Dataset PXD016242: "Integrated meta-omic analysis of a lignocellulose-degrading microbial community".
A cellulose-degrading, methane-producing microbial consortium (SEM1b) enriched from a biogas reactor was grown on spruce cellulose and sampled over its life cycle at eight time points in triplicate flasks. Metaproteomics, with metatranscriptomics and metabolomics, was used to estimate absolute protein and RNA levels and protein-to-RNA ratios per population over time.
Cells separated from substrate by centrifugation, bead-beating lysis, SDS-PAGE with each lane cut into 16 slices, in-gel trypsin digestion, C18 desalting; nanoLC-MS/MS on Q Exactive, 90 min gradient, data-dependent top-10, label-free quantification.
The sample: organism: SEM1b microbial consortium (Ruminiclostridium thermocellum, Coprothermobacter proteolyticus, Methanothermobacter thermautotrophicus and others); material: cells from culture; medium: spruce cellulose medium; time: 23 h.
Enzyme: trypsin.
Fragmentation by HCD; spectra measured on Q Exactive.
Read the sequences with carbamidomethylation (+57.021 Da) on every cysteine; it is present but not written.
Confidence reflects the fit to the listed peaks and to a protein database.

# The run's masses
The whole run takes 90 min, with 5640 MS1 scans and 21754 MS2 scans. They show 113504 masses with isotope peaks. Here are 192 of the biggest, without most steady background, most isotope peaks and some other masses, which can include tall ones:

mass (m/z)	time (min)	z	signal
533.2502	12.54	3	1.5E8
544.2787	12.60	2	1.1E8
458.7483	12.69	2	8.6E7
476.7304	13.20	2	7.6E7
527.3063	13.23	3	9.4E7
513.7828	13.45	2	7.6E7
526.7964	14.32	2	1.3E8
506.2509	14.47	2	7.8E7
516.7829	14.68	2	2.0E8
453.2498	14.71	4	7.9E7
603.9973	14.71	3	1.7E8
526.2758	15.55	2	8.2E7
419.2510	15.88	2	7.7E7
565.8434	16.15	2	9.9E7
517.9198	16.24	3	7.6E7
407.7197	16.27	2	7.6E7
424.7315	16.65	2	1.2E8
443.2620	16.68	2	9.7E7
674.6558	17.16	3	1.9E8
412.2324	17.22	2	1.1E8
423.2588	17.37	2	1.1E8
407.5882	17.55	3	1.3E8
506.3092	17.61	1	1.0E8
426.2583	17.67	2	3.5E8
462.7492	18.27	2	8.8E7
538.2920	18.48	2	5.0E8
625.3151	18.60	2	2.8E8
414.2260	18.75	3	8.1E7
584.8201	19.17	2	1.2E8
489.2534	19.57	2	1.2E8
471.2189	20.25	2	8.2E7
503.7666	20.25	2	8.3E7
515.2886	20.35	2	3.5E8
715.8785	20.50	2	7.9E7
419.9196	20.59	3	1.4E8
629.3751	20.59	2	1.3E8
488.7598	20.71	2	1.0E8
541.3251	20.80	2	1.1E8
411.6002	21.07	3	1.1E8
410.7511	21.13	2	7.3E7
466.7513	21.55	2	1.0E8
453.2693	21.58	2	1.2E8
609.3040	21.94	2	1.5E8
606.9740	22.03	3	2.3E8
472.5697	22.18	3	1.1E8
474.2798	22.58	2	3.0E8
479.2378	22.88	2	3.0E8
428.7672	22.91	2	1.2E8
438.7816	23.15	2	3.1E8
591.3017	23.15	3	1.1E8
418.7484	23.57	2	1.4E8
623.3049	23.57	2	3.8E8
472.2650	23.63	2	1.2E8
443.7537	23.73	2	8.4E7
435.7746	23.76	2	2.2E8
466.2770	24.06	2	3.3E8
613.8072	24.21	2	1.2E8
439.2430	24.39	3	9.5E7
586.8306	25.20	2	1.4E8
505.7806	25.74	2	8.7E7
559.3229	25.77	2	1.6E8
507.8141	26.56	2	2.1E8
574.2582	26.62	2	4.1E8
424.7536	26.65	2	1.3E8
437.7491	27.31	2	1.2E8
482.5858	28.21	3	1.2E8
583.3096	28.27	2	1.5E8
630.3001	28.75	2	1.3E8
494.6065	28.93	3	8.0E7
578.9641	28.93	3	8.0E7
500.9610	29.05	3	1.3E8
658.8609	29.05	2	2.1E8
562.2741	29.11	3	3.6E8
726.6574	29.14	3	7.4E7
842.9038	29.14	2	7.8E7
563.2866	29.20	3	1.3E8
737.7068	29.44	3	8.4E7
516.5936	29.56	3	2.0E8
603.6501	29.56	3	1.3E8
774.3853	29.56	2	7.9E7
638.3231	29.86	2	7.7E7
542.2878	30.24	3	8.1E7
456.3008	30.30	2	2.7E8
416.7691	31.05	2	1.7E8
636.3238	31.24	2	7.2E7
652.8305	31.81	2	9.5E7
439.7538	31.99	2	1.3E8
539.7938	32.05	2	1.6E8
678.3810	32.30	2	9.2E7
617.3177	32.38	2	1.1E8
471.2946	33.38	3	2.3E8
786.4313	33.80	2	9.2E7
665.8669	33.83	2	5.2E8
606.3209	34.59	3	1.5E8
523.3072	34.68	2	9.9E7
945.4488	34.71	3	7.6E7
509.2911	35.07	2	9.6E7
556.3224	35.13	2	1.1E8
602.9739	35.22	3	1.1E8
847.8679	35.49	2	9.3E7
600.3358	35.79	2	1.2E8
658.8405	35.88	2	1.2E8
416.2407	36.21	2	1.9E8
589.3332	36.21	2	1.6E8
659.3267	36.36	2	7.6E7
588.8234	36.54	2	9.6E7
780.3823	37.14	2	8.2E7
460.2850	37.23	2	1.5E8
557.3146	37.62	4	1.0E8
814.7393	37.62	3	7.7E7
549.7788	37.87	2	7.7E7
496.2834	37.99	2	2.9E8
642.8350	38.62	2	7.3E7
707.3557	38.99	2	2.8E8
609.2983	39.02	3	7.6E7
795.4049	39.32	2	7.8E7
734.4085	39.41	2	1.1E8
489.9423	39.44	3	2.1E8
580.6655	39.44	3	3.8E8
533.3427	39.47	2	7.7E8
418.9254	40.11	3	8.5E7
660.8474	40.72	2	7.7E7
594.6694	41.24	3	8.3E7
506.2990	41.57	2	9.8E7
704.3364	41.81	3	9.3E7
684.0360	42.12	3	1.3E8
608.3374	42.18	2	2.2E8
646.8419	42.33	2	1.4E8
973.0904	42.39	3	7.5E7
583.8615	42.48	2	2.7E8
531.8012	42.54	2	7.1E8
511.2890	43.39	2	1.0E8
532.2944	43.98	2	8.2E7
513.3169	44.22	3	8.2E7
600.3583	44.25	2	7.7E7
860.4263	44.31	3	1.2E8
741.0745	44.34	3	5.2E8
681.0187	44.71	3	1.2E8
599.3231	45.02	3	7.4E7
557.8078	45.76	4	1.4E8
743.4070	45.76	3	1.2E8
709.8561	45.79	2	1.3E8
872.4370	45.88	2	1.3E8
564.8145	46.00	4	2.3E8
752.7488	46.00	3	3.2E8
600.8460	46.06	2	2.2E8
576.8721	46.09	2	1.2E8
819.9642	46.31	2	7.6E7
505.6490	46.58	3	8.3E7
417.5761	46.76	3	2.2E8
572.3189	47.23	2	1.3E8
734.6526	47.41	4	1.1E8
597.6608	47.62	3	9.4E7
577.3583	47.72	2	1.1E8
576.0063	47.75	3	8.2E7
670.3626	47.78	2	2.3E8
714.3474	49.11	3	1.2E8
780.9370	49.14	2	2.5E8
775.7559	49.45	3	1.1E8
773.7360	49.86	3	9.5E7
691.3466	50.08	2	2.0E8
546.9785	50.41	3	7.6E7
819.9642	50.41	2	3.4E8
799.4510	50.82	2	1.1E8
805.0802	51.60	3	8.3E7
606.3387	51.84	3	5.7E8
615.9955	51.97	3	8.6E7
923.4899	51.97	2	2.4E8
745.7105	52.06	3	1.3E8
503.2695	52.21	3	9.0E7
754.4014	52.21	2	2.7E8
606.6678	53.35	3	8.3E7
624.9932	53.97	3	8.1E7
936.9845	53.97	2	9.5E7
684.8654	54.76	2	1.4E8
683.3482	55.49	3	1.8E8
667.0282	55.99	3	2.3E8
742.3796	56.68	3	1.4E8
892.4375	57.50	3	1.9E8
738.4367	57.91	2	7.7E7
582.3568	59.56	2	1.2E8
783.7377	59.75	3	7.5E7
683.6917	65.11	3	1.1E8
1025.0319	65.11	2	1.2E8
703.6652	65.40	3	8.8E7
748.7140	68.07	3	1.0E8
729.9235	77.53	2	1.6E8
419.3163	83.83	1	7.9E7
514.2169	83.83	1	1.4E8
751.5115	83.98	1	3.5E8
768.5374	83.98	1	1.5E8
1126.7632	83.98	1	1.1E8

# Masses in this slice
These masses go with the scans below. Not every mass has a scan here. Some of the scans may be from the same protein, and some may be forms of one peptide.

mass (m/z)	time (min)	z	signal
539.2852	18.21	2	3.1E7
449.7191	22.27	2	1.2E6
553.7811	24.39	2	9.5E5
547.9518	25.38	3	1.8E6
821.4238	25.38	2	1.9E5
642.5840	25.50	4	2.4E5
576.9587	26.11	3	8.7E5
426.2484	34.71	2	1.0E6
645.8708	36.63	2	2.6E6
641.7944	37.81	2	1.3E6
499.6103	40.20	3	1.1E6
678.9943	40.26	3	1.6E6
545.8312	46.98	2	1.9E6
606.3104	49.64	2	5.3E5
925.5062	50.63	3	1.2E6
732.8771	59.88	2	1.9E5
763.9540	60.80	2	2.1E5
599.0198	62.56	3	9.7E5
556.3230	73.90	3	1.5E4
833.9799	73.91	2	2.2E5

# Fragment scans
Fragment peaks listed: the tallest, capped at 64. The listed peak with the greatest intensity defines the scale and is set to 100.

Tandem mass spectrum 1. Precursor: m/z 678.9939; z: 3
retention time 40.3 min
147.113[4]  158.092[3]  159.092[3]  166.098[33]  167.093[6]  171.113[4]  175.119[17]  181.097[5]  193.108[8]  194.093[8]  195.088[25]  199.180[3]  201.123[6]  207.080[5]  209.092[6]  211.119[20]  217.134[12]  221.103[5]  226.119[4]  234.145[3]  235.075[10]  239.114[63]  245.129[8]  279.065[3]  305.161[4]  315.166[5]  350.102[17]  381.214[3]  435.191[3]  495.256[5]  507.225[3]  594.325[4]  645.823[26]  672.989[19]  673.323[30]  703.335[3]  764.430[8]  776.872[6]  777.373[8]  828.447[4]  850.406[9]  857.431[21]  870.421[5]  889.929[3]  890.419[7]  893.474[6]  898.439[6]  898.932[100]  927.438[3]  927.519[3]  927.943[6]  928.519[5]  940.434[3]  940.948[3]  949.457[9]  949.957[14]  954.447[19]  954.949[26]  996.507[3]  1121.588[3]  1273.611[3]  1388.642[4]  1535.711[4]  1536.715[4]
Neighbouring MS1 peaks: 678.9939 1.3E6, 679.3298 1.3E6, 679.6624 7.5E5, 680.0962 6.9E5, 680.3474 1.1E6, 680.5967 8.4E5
Peaks accounted for: nothing assigned
Match: not identified

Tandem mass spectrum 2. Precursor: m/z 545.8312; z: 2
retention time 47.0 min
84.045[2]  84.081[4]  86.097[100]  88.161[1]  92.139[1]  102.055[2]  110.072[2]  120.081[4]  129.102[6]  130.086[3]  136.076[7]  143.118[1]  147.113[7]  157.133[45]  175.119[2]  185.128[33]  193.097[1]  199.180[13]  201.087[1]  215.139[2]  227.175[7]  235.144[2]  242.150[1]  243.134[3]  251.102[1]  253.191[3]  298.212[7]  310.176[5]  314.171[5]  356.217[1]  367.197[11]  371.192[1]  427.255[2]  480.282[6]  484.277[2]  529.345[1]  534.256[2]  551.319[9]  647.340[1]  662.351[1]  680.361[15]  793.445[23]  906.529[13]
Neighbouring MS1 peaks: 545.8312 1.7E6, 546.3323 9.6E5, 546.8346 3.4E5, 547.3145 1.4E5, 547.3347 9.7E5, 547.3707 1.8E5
Peaks accounted for:
mz,ion
147.113,y1
310.176,y2
367.197,y3
480.282,y4
551.319,y5
680.361,y6
793.445,y7
906.529,y8
185.128,b2
298.212,b3
129.102,y1-H2O
130.086,y1-NH3
662.351,y6-H2O
157.133,a2
199.180,LI-CO internal
201.087,EA internal
215.139,LE-CO internal
227.175,LI internal
242.150,ALG internal
243.134,LE internal
314.171,LEA internal
356.217,ILE internal
371.192,EALG internal
427.255,ILEA internal
84.045,immonium E-H2O
84.081,immonium K-NH3
86.097,immonium L/I
102.055,immonium E
136.076,immonium Y
Match: ALILEALGYK (high)
From: SAM dependent methyltransferase (Cthe_3162, A3DK78, Acetivibrio thermocellus)

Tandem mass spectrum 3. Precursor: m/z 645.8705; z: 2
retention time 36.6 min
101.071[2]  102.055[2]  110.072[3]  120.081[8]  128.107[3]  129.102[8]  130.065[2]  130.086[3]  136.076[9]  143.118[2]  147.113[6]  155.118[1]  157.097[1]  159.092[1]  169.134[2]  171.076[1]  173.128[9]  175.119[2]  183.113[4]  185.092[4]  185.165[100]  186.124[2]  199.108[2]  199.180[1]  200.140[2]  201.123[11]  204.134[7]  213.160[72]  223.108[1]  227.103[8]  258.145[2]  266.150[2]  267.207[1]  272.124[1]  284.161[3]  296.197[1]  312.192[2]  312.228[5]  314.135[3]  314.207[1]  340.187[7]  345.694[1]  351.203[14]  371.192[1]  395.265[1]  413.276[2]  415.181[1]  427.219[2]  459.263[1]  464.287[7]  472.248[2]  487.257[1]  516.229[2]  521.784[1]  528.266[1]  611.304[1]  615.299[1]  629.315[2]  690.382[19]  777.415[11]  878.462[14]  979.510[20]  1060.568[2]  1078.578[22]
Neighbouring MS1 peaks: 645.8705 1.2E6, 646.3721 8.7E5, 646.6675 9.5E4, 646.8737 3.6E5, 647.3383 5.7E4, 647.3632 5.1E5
Peaks accounted for:
mz,ion
147.113,y1
204.134,y2
351.203,y3
464.287,y4
690.382,y6
345.694,y6^2+
777.415,y7
878.462,y8
979.510,y9
1078.578,y10
213.160,b2
312.228,b3
413.276,b4
129.102,y1-H2O
130.086,y1-NH3
186.124,y2-H2O
1060.568,y10-H2O
395.265,b4-H2O
185.165,a2
157.097,SP-CO internal
173.128,VT-CO internal
183.113,VT-H2O internal
185.092,SP internal
199.108,PE-CO internal
201.123,VT internal
227.103,PE internal
296.197,IVT-H2O internal
314.135,SPE internal
314.207,IVT internal
340.187,PEI internal
415.181,TSPE internal
427.219,SPEI internal
487.257,PEIF internal
102.055,immonium E
120.081,immonium F
Match: VIVTTSPEIFGK (high)
From: Amine oxidase (Cthe_2149, A3DHC3, Acetivibrio thermocellus)

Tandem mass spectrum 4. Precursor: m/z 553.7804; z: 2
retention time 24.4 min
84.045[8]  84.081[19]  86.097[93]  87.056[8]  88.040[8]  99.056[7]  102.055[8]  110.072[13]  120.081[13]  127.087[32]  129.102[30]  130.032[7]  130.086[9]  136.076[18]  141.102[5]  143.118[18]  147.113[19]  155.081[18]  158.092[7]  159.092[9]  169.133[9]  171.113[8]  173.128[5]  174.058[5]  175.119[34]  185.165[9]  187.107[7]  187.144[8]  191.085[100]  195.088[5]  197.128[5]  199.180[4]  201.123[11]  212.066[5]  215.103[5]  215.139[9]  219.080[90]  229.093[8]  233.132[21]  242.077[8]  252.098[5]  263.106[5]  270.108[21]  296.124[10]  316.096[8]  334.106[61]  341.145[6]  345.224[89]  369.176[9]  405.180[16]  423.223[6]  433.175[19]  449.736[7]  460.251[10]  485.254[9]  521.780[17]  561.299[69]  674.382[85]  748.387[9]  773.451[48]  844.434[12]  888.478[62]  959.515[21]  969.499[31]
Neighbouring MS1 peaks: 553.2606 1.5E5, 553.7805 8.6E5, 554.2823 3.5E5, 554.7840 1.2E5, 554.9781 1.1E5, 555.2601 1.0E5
Peaks accounted for:
mz,ion
175.119,y1
345.224,y3
460.251,y4
561.299,y5
674.382,y6
773.451,y7
888.478,y8
959.515,y9
219.080,b2
334.106,b3
433.175,b4
158.092,y1-NH3
155.081,b2-CH4SO
270.108,b3-CH4SO
316.096,b3-H2O
369.176,b4-CH4SO
191.085,a2
405.180,a4
521.780,parent-CH4SO^2+
143.118,GI-CO internal
171.113,GI internal
187.107,DV-CO internal
187.144,IT-CO internal
197.128,IT-H2O internal
215.103,DV internal
215.139,IT internal
86.097,immonium L/I
88.040,immonium D
Match: M[Oxidation]ADVITDGIR (high)
From: SAM dependent methyltransferase (Cthe_3162, A3DK78, Acetivibrio thermocellus)

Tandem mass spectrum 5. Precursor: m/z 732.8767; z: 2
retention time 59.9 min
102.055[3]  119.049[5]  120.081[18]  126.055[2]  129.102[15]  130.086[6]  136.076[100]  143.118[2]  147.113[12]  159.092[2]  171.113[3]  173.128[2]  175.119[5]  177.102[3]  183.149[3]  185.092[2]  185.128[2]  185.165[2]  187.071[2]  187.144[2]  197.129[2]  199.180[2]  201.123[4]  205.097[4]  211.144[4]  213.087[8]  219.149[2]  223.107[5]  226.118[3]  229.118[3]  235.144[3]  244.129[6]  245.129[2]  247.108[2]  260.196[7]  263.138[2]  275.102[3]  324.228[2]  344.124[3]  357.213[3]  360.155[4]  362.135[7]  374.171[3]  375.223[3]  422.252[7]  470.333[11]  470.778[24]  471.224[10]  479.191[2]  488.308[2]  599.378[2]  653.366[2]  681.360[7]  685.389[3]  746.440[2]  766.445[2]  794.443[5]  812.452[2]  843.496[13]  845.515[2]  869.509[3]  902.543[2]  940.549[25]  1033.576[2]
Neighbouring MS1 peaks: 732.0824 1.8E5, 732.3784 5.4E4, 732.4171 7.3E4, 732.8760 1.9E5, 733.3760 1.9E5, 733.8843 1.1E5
Peaks accounted for:
mz,ion
147.113,y1
260.196,y2
470.333,y4
599.378,y5
746.440,y6
843.496,y7
422.252,y7^2+
940.549,y8
470.778,y8^2+
275.102,b2
362.135,b3
129.102,y1-H2O
130.086,y1-NH3
344.124,b3-H2O
247.108,a2
183.149,PI-CO internal
211.144,PI internal
245.129,PF internal
324.228,PII internal
374.171,PFE internal
471.224,PPFE internal
681.360,PPFEPI internal
102.055,immonium E
120.081,immonium F
136.076,immonium Y
Match: [Gln->pyro-Glu]-QYSYPPFEPIIK (high)
From: SAM dependent methyltransferase (Cthe_3162, A3DK78, Acetivibrio thermocellus)

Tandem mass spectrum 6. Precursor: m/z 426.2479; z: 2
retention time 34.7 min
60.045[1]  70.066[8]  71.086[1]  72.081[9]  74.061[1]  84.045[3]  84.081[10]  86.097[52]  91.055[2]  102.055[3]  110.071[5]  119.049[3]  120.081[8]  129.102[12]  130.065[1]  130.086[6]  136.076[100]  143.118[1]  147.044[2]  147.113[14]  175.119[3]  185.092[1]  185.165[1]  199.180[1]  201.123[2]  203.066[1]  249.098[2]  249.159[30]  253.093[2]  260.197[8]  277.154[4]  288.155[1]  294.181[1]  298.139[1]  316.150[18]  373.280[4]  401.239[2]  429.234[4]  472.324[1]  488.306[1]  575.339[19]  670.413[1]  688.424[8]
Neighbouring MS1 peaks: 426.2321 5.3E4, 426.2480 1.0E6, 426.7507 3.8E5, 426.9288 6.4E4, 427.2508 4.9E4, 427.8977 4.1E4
Peaks accounted for:
mz,ion
147.113,y1
260.197,y2
373.280,y3
488.306,y4
575.339,y5
688.424,y6
277.154,b2
129.102,y1-H2O
130.086,y1-NH3
670.413,y6-H2O
249.159,a2
201.123,LS internal
203.066,SD internal
298.139,LSD-H2O internal
316.150,LSD internal
429.234,LSDL internal
60.045,immonium S
84.081,immonium K-NH3
86.097,immonium L/I
136.076,immonium Y
Match: YLSDLLK (high)
From: Redox-sensing transcriptional repressor Rex (rex, A3DGE0, Acetivibrio thermocellus)

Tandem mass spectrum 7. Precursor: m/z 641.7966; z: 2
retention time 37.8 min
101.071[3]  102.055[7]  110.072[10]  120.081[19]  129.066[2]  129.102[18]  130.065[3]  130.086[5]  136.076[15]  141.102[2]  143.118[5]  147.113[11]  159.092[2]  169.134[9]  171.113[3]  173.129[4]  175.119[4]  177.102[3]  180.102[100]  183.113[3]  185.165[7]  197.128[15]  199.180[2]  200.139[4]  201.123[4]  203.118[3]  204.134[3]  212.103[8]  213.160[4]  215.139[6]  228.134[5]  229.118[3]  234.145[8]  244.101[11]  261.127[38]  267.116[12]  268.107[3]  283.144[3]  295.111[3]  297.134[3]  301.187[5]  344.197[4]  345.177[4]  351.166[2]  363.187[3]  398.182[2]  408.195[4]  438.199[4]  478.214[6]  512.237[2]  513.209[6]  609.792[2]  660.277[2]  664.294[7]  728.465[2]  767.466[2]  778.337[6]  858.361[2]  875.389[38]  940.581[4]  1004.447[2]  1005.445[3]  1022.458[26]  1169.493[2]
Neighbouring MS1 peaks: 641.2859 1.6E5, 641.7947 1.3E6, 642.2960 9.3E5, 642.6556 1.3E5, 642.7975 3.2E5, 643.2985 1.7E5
Peaks accounted for:
mz,ion
147.113,y1
234.145,y2
363.187,y3
478.214,y4
664.294,y5
778.337,y6
875.389,y7
438.199,y7^2+
1022.458,y8
1169.493,y9
261.127,b2
408.195,b3
129.102,y1-H2O
130.086,y1-NH3
345.177,y3-H2O
858.361,y7-NH3
1004.447,y8-H2O
197.128,b2-CH4SO
344.197,b3-CH4SO
609.792,parent-CH4SO^2+
398.182,PNW internal
513.209,PNWD internal
102.055,immonium E
120.081,immonium F
159.092,immonium W
1005.445,y8-H2O isotope
Match: IM[Oxidation]FPNWDESK (high)
From: Amine oxidase (Cthe_2149, A3DHC3, Acetivibrio thermocellus)

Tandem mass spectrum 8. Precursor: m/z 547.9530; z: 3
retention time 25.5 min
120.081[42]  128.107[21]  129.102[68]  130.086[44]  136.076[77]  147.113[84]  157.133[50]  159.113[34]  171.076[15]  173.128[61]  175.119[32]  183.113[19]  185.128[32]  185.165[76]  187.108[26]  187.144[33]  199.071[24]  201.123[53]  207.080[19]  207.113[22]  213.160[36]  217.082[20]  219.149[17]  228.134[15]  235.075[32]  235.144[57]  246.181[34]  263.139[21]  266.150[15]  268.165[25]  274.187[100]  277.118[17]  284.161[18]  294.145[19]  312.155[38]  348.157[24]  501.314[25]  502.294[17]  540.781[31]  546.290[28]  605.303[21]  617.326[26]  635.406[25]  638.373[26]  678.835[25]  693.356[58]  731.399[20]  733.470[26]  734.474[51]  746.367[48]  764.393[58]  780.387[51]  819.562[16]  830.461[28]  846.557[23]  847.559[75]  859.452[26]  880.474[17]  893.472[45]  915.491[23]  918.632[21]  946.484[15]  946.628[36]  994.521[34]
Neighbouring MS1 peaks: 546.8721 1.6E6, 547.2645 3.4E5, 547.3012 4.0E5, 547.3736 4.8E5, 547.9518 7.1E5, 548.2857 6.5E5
Peaks accounted for:
mz,ion
175.119,y1
274.187,y2
501.314,y5
638.373,y6
880.474,y8
540.781,y10^2+
605.303,y11^2+
678.835,y12^2+
187.108,b2
268.165,b3-H2O
159.113,a2
120.081,immonium F
Match: VSVFEAENQHGGLVR (high)
From: Amine oxidase (Cthe_2149, A3DHC3, Acetivibrio thermocellus)

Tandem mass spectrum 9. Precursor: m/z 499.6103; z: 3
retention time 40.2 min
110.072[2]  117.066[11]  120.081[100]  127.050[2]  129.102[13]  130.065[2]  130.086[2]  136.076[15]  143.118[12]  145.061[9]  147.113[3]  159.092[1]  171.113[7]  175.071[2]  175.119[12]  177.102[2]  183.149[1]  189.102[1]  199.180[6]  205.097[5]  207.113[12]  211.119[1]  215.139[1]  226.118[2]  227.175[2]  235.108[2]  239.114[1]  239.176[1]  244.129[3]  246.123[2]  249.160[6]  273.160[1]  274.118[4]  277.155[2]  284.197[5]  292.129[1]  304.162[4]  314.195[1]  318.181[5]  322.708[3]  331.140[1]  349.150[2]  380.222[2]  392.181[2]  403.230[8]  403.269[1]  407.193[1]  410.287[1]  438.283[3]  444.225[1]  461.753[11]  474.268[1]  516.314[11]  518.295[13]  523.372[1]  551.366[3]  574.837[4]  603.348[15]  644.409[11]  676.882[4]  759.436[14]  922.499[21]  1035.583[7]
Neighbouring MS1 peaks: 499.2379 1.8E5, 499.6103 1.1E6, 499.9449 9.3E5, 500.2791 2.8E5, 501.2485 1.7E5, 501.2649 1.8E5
Peaks accounted for:
mz,ion
175.119,y1
304.162,y2
403.230,y3
516.314,y4
644.409,y5
322.708,y5^2+
759.436,y6
380.222,y6^2+
922.499,y7
461.753,y7^2+
1035.583,y8
518.295,y8^2+
574.837,y9^2+
603.348,y10^2+
676.882,y11^2+
145.061,b2
292.129,b3
349.150,b4
314.195,y5-NH3^2+
127.050,b2-H2O
274.118,b3-H2O
331.140,b4-H2O
444.225,b5-H2O
117.066,a2
143.118,GI-CO internal
171.113,GI internal
177.102,FG-CO internal
199.180,II-CO internal
205.097,FG internal
207.113,SF-CO internal
227.175,II internal
235.108,SF internal
244.129,DK internal
249.160,IY-CO internal
277.155,IY internal
284.197,GII internal
318.181,FGI internal
392.181,IYD internal
407.193,YDK internal
120.081,immonium F
136.076,immonium Y
Match: GSFGIIYDKLVER (high)
From: Amine oxidase (Cthe_2149, A3DHC3, Acetivibrio thermocellus)

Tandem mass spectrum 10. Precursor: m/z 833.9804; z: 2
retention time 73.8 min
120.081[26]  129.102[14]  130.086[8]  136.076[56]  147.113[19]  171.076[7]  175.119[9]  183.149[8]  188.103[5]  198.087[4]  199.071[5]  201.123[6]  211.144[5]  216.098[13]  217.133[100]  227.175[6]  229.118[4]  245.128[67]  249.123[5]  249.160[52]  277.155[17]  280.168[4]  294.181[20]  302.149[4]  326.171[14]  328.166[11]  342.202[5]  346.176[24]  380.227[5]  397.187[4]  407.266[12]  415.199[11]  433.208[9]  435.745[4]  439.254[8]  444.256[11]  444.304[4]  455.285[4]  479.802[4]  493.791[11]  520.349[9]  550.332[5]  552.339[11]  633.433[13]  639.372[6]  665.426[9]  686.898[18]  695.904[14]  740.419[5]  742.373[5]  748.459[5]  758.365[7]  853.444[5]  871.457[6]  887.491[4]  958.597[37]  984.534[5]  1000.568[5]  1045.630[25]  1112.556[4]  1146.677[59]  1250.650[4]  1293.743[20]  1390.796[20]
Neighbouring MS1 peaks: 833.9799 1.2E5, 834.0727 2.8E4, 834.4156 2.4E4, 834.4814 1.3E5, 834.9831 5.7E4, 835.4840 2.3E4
Peaks accounted for:
mz,ion
147.113,y1
294.181,y2
407.266,y3
520.349,y4
633.433,y5
748.459,y6
958.597,y8
479.802,y8^2+
1045.630,y9
1146.677,y10
1293.743,y11
1390.796,y12
695.904,y12^2+
277.155,b2
129.102,y1-H2O
130.086,y1-NH3
686.898,y12-H2O^2+
249.160,a2
183.149,PI-CO internal
201.123,ID-CO internal
211.144,PI internal
217.133,PF-CO internal
227.175,LL internal
229.118,ID internal
245.128,PF internal
249.123,FT internal
326.171,PID internal
328.166,PFT-H2O internal
342.202,IDL internal
346.176,PFT internal
433.208,PFTS internal
439.254,PIDL internal
455.285,IDLL internal
552.339,PIDLL internal
665.426,PIDLLL internal
120.081,immonium F
136.076,immonium Y
Match: LYPFTSPIDLLLFK (high)
From: Amine oxidase (Cthe_2149, A3DHC3, Acetivibrio thermocellus)

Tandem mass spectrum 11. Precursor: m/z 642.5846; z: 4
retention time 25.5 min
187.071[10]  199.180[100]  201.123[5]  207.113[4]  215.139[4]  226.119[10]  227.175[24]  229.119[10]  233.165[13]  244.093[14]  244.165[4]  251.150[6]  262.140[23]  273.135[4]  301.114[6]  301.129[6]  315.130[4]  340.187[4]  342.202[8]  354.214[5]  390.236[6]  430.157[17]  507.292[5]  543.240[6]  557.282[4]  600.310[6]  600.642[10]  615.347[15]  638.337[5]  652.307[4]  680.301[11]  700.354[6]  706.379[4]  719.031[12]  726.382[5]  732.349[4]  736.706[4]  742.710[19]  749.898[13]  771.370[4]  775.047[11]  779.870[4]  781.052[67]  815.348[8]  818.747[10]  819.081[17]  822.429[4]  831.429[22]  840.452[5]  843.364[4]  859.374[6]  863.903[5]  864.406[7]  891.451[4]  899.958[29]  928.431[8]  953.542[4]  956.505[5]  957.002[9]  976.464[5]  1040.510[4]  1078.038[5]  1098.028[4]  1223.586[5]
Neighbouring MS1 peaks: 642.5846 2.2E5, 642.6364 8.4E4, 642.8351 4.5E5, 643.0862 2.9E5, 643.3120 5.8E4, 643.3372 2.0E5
Peaks accounted for:
mz,ion
262.140,y2
390.236,y3
615.347,y5
507.292,y8^2+
706.379,y12^2+
749.898,y13^2+
831.429,y14^2+
899.958,y15^2+
600.310,y15^3+
956.505,y16^2+
1078.038,y19^2+
719.031,y19^3+
742.710,y20^3+
557.282,y20^4+
781.052,y21^3+
818.747,y22^3+
227.175,b2
342.202,b3
726.382,y6-H2O
840.452,y7-NH3
822.429,y14-H2O^2+
891.451,y15-NH3^2+
199.180,a2
187.071,DA internal
201.123,ID-CO internal
226.119,PQ internal
229.119,ID internal
244.093,DAG internal
251.150,IH internal
273.135,HY-CO internal
301.114,DAGG internal
301.129,HY internal
315.130,AGGE internal
340.187,IEP internal
354.214,PQK internal
600.642,y15^3+ isotope
819.081,y22^3+ isotope
957.002,y16^2+ isotope
Match: IIDAGGEIHYSSPVDRIEPQKDK (high)
From: Amine oxidase (Cthe_2149, A3DHC3, Acetivibrio thermocellus)

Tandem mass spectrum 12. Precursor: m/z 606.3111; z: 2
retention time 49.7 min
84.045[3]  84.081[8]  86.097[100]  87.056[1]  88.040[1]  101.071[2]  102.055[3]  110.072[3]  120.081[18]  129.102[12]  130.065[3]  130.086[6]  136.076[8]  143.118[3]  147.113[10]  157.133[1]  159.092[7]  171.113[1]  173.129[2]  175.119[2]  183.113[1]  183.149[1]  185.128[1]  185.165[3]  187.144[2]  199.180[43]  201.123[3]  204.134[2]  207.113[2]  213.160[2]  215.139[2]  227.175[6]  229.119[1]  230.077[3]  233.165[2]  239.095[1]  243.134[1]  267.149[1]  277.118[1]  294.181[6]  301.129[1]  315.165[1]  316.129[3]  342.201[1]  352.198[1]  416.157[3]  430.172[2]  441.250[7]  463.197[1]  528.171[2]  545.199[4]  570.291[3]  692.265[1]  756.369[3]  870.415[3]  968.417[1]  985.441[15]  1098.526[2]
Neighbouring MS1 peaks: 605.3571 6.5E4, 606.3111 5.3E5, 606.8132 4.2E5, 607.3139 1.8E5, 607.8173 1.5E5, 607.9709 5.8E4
Peaks accounted for:
mz,ion
147.113,y1
294.181,y2
441.250,y3
570.291,y4
756.369,y5
870.415,y6
985.441,y7
1098.526,y8
227.175,b2
342.201,b3
129.102,y1-H2O
130.086,y1-NH3
968.417,y7-NH3
199.180,a2
201.123,ID-CO internal
229.119,ID internal
230.077,DN internal
277.118,EF internal
301.129,NW internal
316.129,WE internal
416.157,DNW internal
430.172,NWE internal
463.197,WEF internal
545.199,DNWE internal
84.045,immonium E-H2O
84.081,immonium K-NH3
86.097,immonium L/I
87.056,immonium N
88.040,immonium D
102.055,immonium E
120.081,immonium F
159.092,immonium W
Match: LIDNWEFFK (high)
From: SAM dependent methyltransferase (Cthe_3162, A3DK78, Acetivibrio thermocellus)

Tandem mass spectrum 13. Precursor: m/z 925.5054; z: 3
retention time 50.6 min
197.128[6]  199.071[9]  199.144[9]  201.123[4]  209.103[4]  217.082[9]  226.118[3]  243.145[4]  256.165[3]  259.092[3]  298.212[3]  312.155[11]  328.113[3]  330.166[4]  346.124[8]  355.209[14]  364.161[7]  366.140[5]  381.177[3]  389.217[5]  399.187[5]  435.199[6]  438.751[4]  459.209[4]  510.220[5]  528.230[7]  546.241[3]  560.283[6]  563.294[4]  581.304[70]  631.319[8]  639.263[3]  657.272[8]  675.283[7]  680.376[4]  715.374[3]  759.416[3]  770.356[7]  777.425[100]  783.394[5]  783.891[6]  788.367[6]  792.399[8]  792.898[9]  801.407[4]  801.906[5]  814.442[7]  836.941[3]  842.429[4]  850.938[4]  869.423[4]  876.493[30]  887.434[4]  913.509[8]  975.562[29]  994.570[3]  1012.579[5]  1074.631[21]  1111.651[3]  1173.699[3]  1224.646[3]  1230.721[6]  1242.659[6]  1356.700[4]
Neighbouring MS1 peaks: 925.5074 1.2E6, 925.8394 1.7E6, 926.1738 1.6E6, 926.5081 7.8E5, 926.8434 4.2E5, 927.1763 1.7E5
Peaks accounted for: nothing assigned
Match: no confident match

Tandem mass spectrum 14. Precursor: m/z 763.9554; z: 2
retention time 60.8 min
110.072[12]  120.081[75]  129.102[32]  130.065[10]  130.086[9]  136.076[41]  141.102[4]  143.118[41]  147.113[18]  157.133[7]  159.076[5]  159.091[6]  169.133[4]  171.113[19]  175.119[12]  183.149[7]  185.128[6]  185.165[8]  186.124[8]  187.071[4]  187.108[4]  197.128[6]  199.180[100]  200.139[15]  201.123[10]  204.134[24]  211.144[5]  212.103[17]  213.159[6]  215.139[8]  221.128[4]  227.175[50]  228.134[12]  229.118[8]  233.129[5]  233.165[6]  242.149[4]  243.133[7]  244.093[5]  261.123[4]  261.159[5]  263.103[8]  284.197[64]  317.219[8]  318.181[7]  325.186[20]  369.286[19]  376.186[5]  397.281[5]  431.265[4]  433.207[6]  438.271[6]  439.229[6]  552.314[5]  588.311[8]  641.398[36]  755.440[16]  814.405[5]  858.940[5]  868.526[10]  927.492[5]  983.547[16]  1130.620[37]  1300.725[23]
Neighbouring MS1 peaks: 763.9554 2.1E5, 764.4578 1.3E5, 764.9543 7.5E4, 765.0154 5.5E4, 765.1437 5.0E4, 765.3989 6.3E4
Peaks accounted for:
mz,ion
147.113,y1
204.134,y2
317.219,y3
641.398,y6
755.440,y7
868.526,y8
1130.620,y10
1300.725,y12
227.175,b2
284.197,b3
397.281,b4
983.547,b9
129.102,y1-H2O
130.086,y1-NH3
186.124,y2-H2O
187.108,y2-NH3
199.180,a2
369.286,a4
143.118,IG-CO internal
171.113,IG internal
200.139,IN-CO internal
201.123,DI-CO internal
212.103,NP internal
228.134,IN internal
229.118,DI internal
233.165,IF-CO internal
261.159,IF internal
263.103,FD internal
318.181,GIF internal
325.186,INP internal
376.186,IFD internal
431.265,IGIF internal
433.207,GIFD internal
438.271,PNLI internal
439.229,INPN internal
120.081,immonium F
Match: LIGIFDINPNLIGK (high)
From: Redox-sensing transcriptional repressor Rex (rex, A3DGE0, Acetivibrio thermocellus)

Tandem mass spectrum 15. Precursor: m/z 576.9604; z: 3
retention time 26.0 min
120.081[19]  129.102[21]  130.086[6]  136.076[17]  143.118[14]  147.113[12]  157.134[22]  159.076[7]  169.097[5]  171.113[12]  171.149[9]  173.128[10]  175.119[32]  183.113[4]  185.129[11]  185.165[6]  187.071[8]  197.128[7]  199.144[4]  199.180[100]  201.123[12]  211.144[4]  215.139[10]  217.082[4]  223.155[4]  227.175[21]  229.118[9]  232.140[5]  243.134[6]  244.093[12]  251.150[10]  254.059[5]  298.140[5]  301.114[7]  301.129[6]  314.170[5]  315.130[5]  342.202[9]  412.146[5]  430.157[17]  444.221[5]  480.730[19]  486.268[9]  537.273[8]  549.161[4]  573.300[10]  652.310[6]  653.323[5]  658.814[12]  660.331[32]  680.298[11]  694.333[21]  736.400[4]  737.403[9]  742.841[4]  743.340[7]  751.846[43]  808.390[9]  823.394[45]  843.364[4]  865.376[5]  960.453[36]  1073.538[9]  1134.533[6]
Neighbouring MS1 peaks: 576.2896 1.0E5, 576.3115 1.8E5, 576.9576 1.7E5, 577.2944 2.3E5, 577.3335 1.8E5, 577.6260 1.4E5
Against scan 11, the neutral mass is about 838.45 Da lighter. Recurring here: scan 11's b2 and b3. Moved by the same mass, divided by the ion's charge: scan 11's y15^2+ to 480.730 (y8^2+ here), y16^2+ to 537.273 (y9^2+ here), y19^2+ to 658.814 (y12^2+ here).
Peaks accounted for:
mz,ion
175.119,y1
486.268,y4
573.300,y5
660.331,y6
823.394,y7
960.453,y8
480.730,y8^2+
1073.538,y9
537.273,y9^2+
658.814,y12^2+
694.333,y13^2+
751.846,y14^2+
808.390,y15^2+
227.175,b2
342.202,b3
742.841,y14-H2O^2+
743.340,y14-NH3^2+
199.180,a2
159.076,DA-CO internal
187.071,DA internal
197.128,PV internal
201.123,ID-CO internal
215.139,EI-CO internal
223.155,IH-CO internal
229.118,ID internal
243.134,EI internal
244.093,DAG internal
251.150,IH internal
301.114,DAGG internal
301.129,HY internal
315.130,AGGE internal
136.076,immonium Y
Match: IIDAGGEIHYSSPVDR (high)
From: Amine oxidase (Cthe_2149, A3DHC3, Acetivibrio thermocellus)

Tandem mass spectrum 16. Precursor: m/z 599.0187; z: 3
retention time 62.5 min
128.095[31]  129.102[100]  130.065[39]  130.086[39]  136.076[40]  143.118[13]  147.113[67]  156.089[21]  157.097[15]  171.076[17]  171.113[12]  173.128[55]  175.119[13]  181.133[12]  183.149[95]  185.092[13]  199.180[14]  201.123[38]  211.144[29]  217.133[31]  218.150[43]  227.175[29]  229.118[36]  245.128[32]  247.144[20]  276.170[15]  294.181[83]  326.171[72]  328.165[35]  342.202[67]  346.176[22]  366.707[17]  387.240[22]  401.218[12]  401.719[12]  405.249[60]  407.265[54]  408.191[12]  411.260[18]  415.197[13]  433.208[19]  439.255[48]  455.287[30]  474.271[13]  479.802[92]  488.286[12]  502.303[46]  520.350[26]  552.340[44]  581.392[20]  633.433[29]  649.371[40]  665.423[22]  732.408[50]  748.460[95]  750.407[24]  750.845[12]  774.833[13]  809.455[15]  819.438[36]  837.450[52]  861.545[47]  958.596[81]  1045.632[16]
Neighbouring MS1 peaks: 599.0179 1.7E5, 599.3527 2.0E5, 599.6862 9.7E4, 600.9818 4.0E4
Against scan 10, this peptide measures about 128.09 Da heavier. Shared peaks include that scan's y2, y3, y4, y5, y6, y8, y8^2+ and y9. Shifted by that mass: that scan's b2 to 405.249 (b3 here).
Peaks accounted for:
mz,ion
147.113,y1
294.181,y2
407.265,y3
520.350,y4
633.433,y5
748.460,y6
861.545,y7
958.596,y8
479.802,y8^2+
1045.632,y9
405.249,b3
502.303,b4
649.371,b5
837.450,b7
129.102,y1-H2O
130.086,y1-NH3
276.170,y2-H2O
387.240,b3-H2O
732.408,b6-H2O
366.707,b6-H2O^2+
819.438,b7-H2O
809.455,a7
157.097,SP-CO internal
183.149,PI-CO internal
185.092,SP internal
199.180,LL-CO internal
201.123,ID-CO internal
211.144,PI internal
217.133,PF-CO internal
227.175,LL internal
229.118,ID internal
245.128,PF internal
326.171,PID internal
328.165,PFT-H2O internal
342.202,IDL internal
346.176,PFT internal
408.191,YPF internal
433.208,PFTS internal
439.255,PIDL internal
455.287,IDLL internal
552.340,PIDLL internal
665.423,PIDLLL internal
136.076,immonium Y
Match: KLYPFTSPIDLLLFK (high)
From: Amine oxidase (Cthe_2149, A3DHC3, Acetivibrio thermocellus)

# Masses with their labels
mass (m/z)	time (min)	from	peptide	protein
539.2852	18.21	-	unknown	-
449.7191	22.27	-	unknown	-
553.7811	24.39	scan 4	M[Oxidation]ADVITDGIR	SAM dependent methyltransferase (A3DK78)
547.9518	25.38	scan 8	VSVFEAENQHGGLVR	Amine oxidase (A3DHC3)
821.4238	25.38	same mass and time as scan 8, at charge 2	VSVFEAENQHGGLVR	Amine oxidase (A3DHC3)
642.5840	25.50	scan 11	IIDAGGEIHYSSPVDRIEPQKDK	Amine oxidase (A3DHC3)
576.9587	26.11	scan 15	IIDAGGEIHYSSPVDR	Amine oxidase (A3DHC3)
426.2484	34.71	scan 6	YLSDLLK	rex
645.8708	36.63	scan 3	VIVTTSPEIFGK	Amine oxidase (A3DHC3)
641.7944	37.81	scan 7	IM[Oxidation]FPNWDESK	Amine oxidase (A3DHC3)
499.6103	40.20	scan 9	GSFGIIYDKLVER	Amine oxidase (A3DHC3)
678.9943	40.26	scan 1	unknown	-
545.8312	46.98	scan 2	ALILEALGYK	SAM dependent methyltransferase (A3DK78)
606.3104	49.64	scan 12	LIDNWEFFK	SAM dependent methyltransferase (A3DK78)
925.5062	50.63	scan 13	unknown	-
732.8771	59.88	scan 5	[Gln->pyro-Glu]-QYSYPPFEPIIK	SAM dependent methyltransferase (A3DK78)
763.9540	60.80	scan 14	LIGIFDINPNLIGK	rex
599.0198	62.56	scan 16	KLYPFTSPIDLLLFK	Amine oxidase (A3DHC3)
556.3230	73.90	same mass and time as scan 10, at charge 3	LYPFTSPIDLLLFK	Amine oxidase (A3DHC3)
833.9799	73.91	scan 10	LYPFTSPIDLLLFK	Amine oxidase (A3DHC3)

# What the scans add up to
- Scans 2, 4, 5 and 12: 4 peptides of SAM dependent methyltransferase (Cthe_3162, A3DK78, Acetivibrio thermocellus). These scans cover residues 20-28, 297-308 and 316-335 of its 389 residues.
- Scans 3, 7, 8, 9, 10, 11, 15 and 16: 8 peptides of Amine oxidase (Cthe_2149, A3DHC3, Acetivibrio thermocellus). These scans cover residues 26-40, 90-104, 197-232, 248-259 and 356-365 of its 429 residues.
- Scans 6 and 14: 2 peptides of Redox-sensing transcriptional repressor Rex (rex, A3DGE0, Acetivibrio thermocellus). These scans cover residues 21-27 and 112-125 of its 217 residues.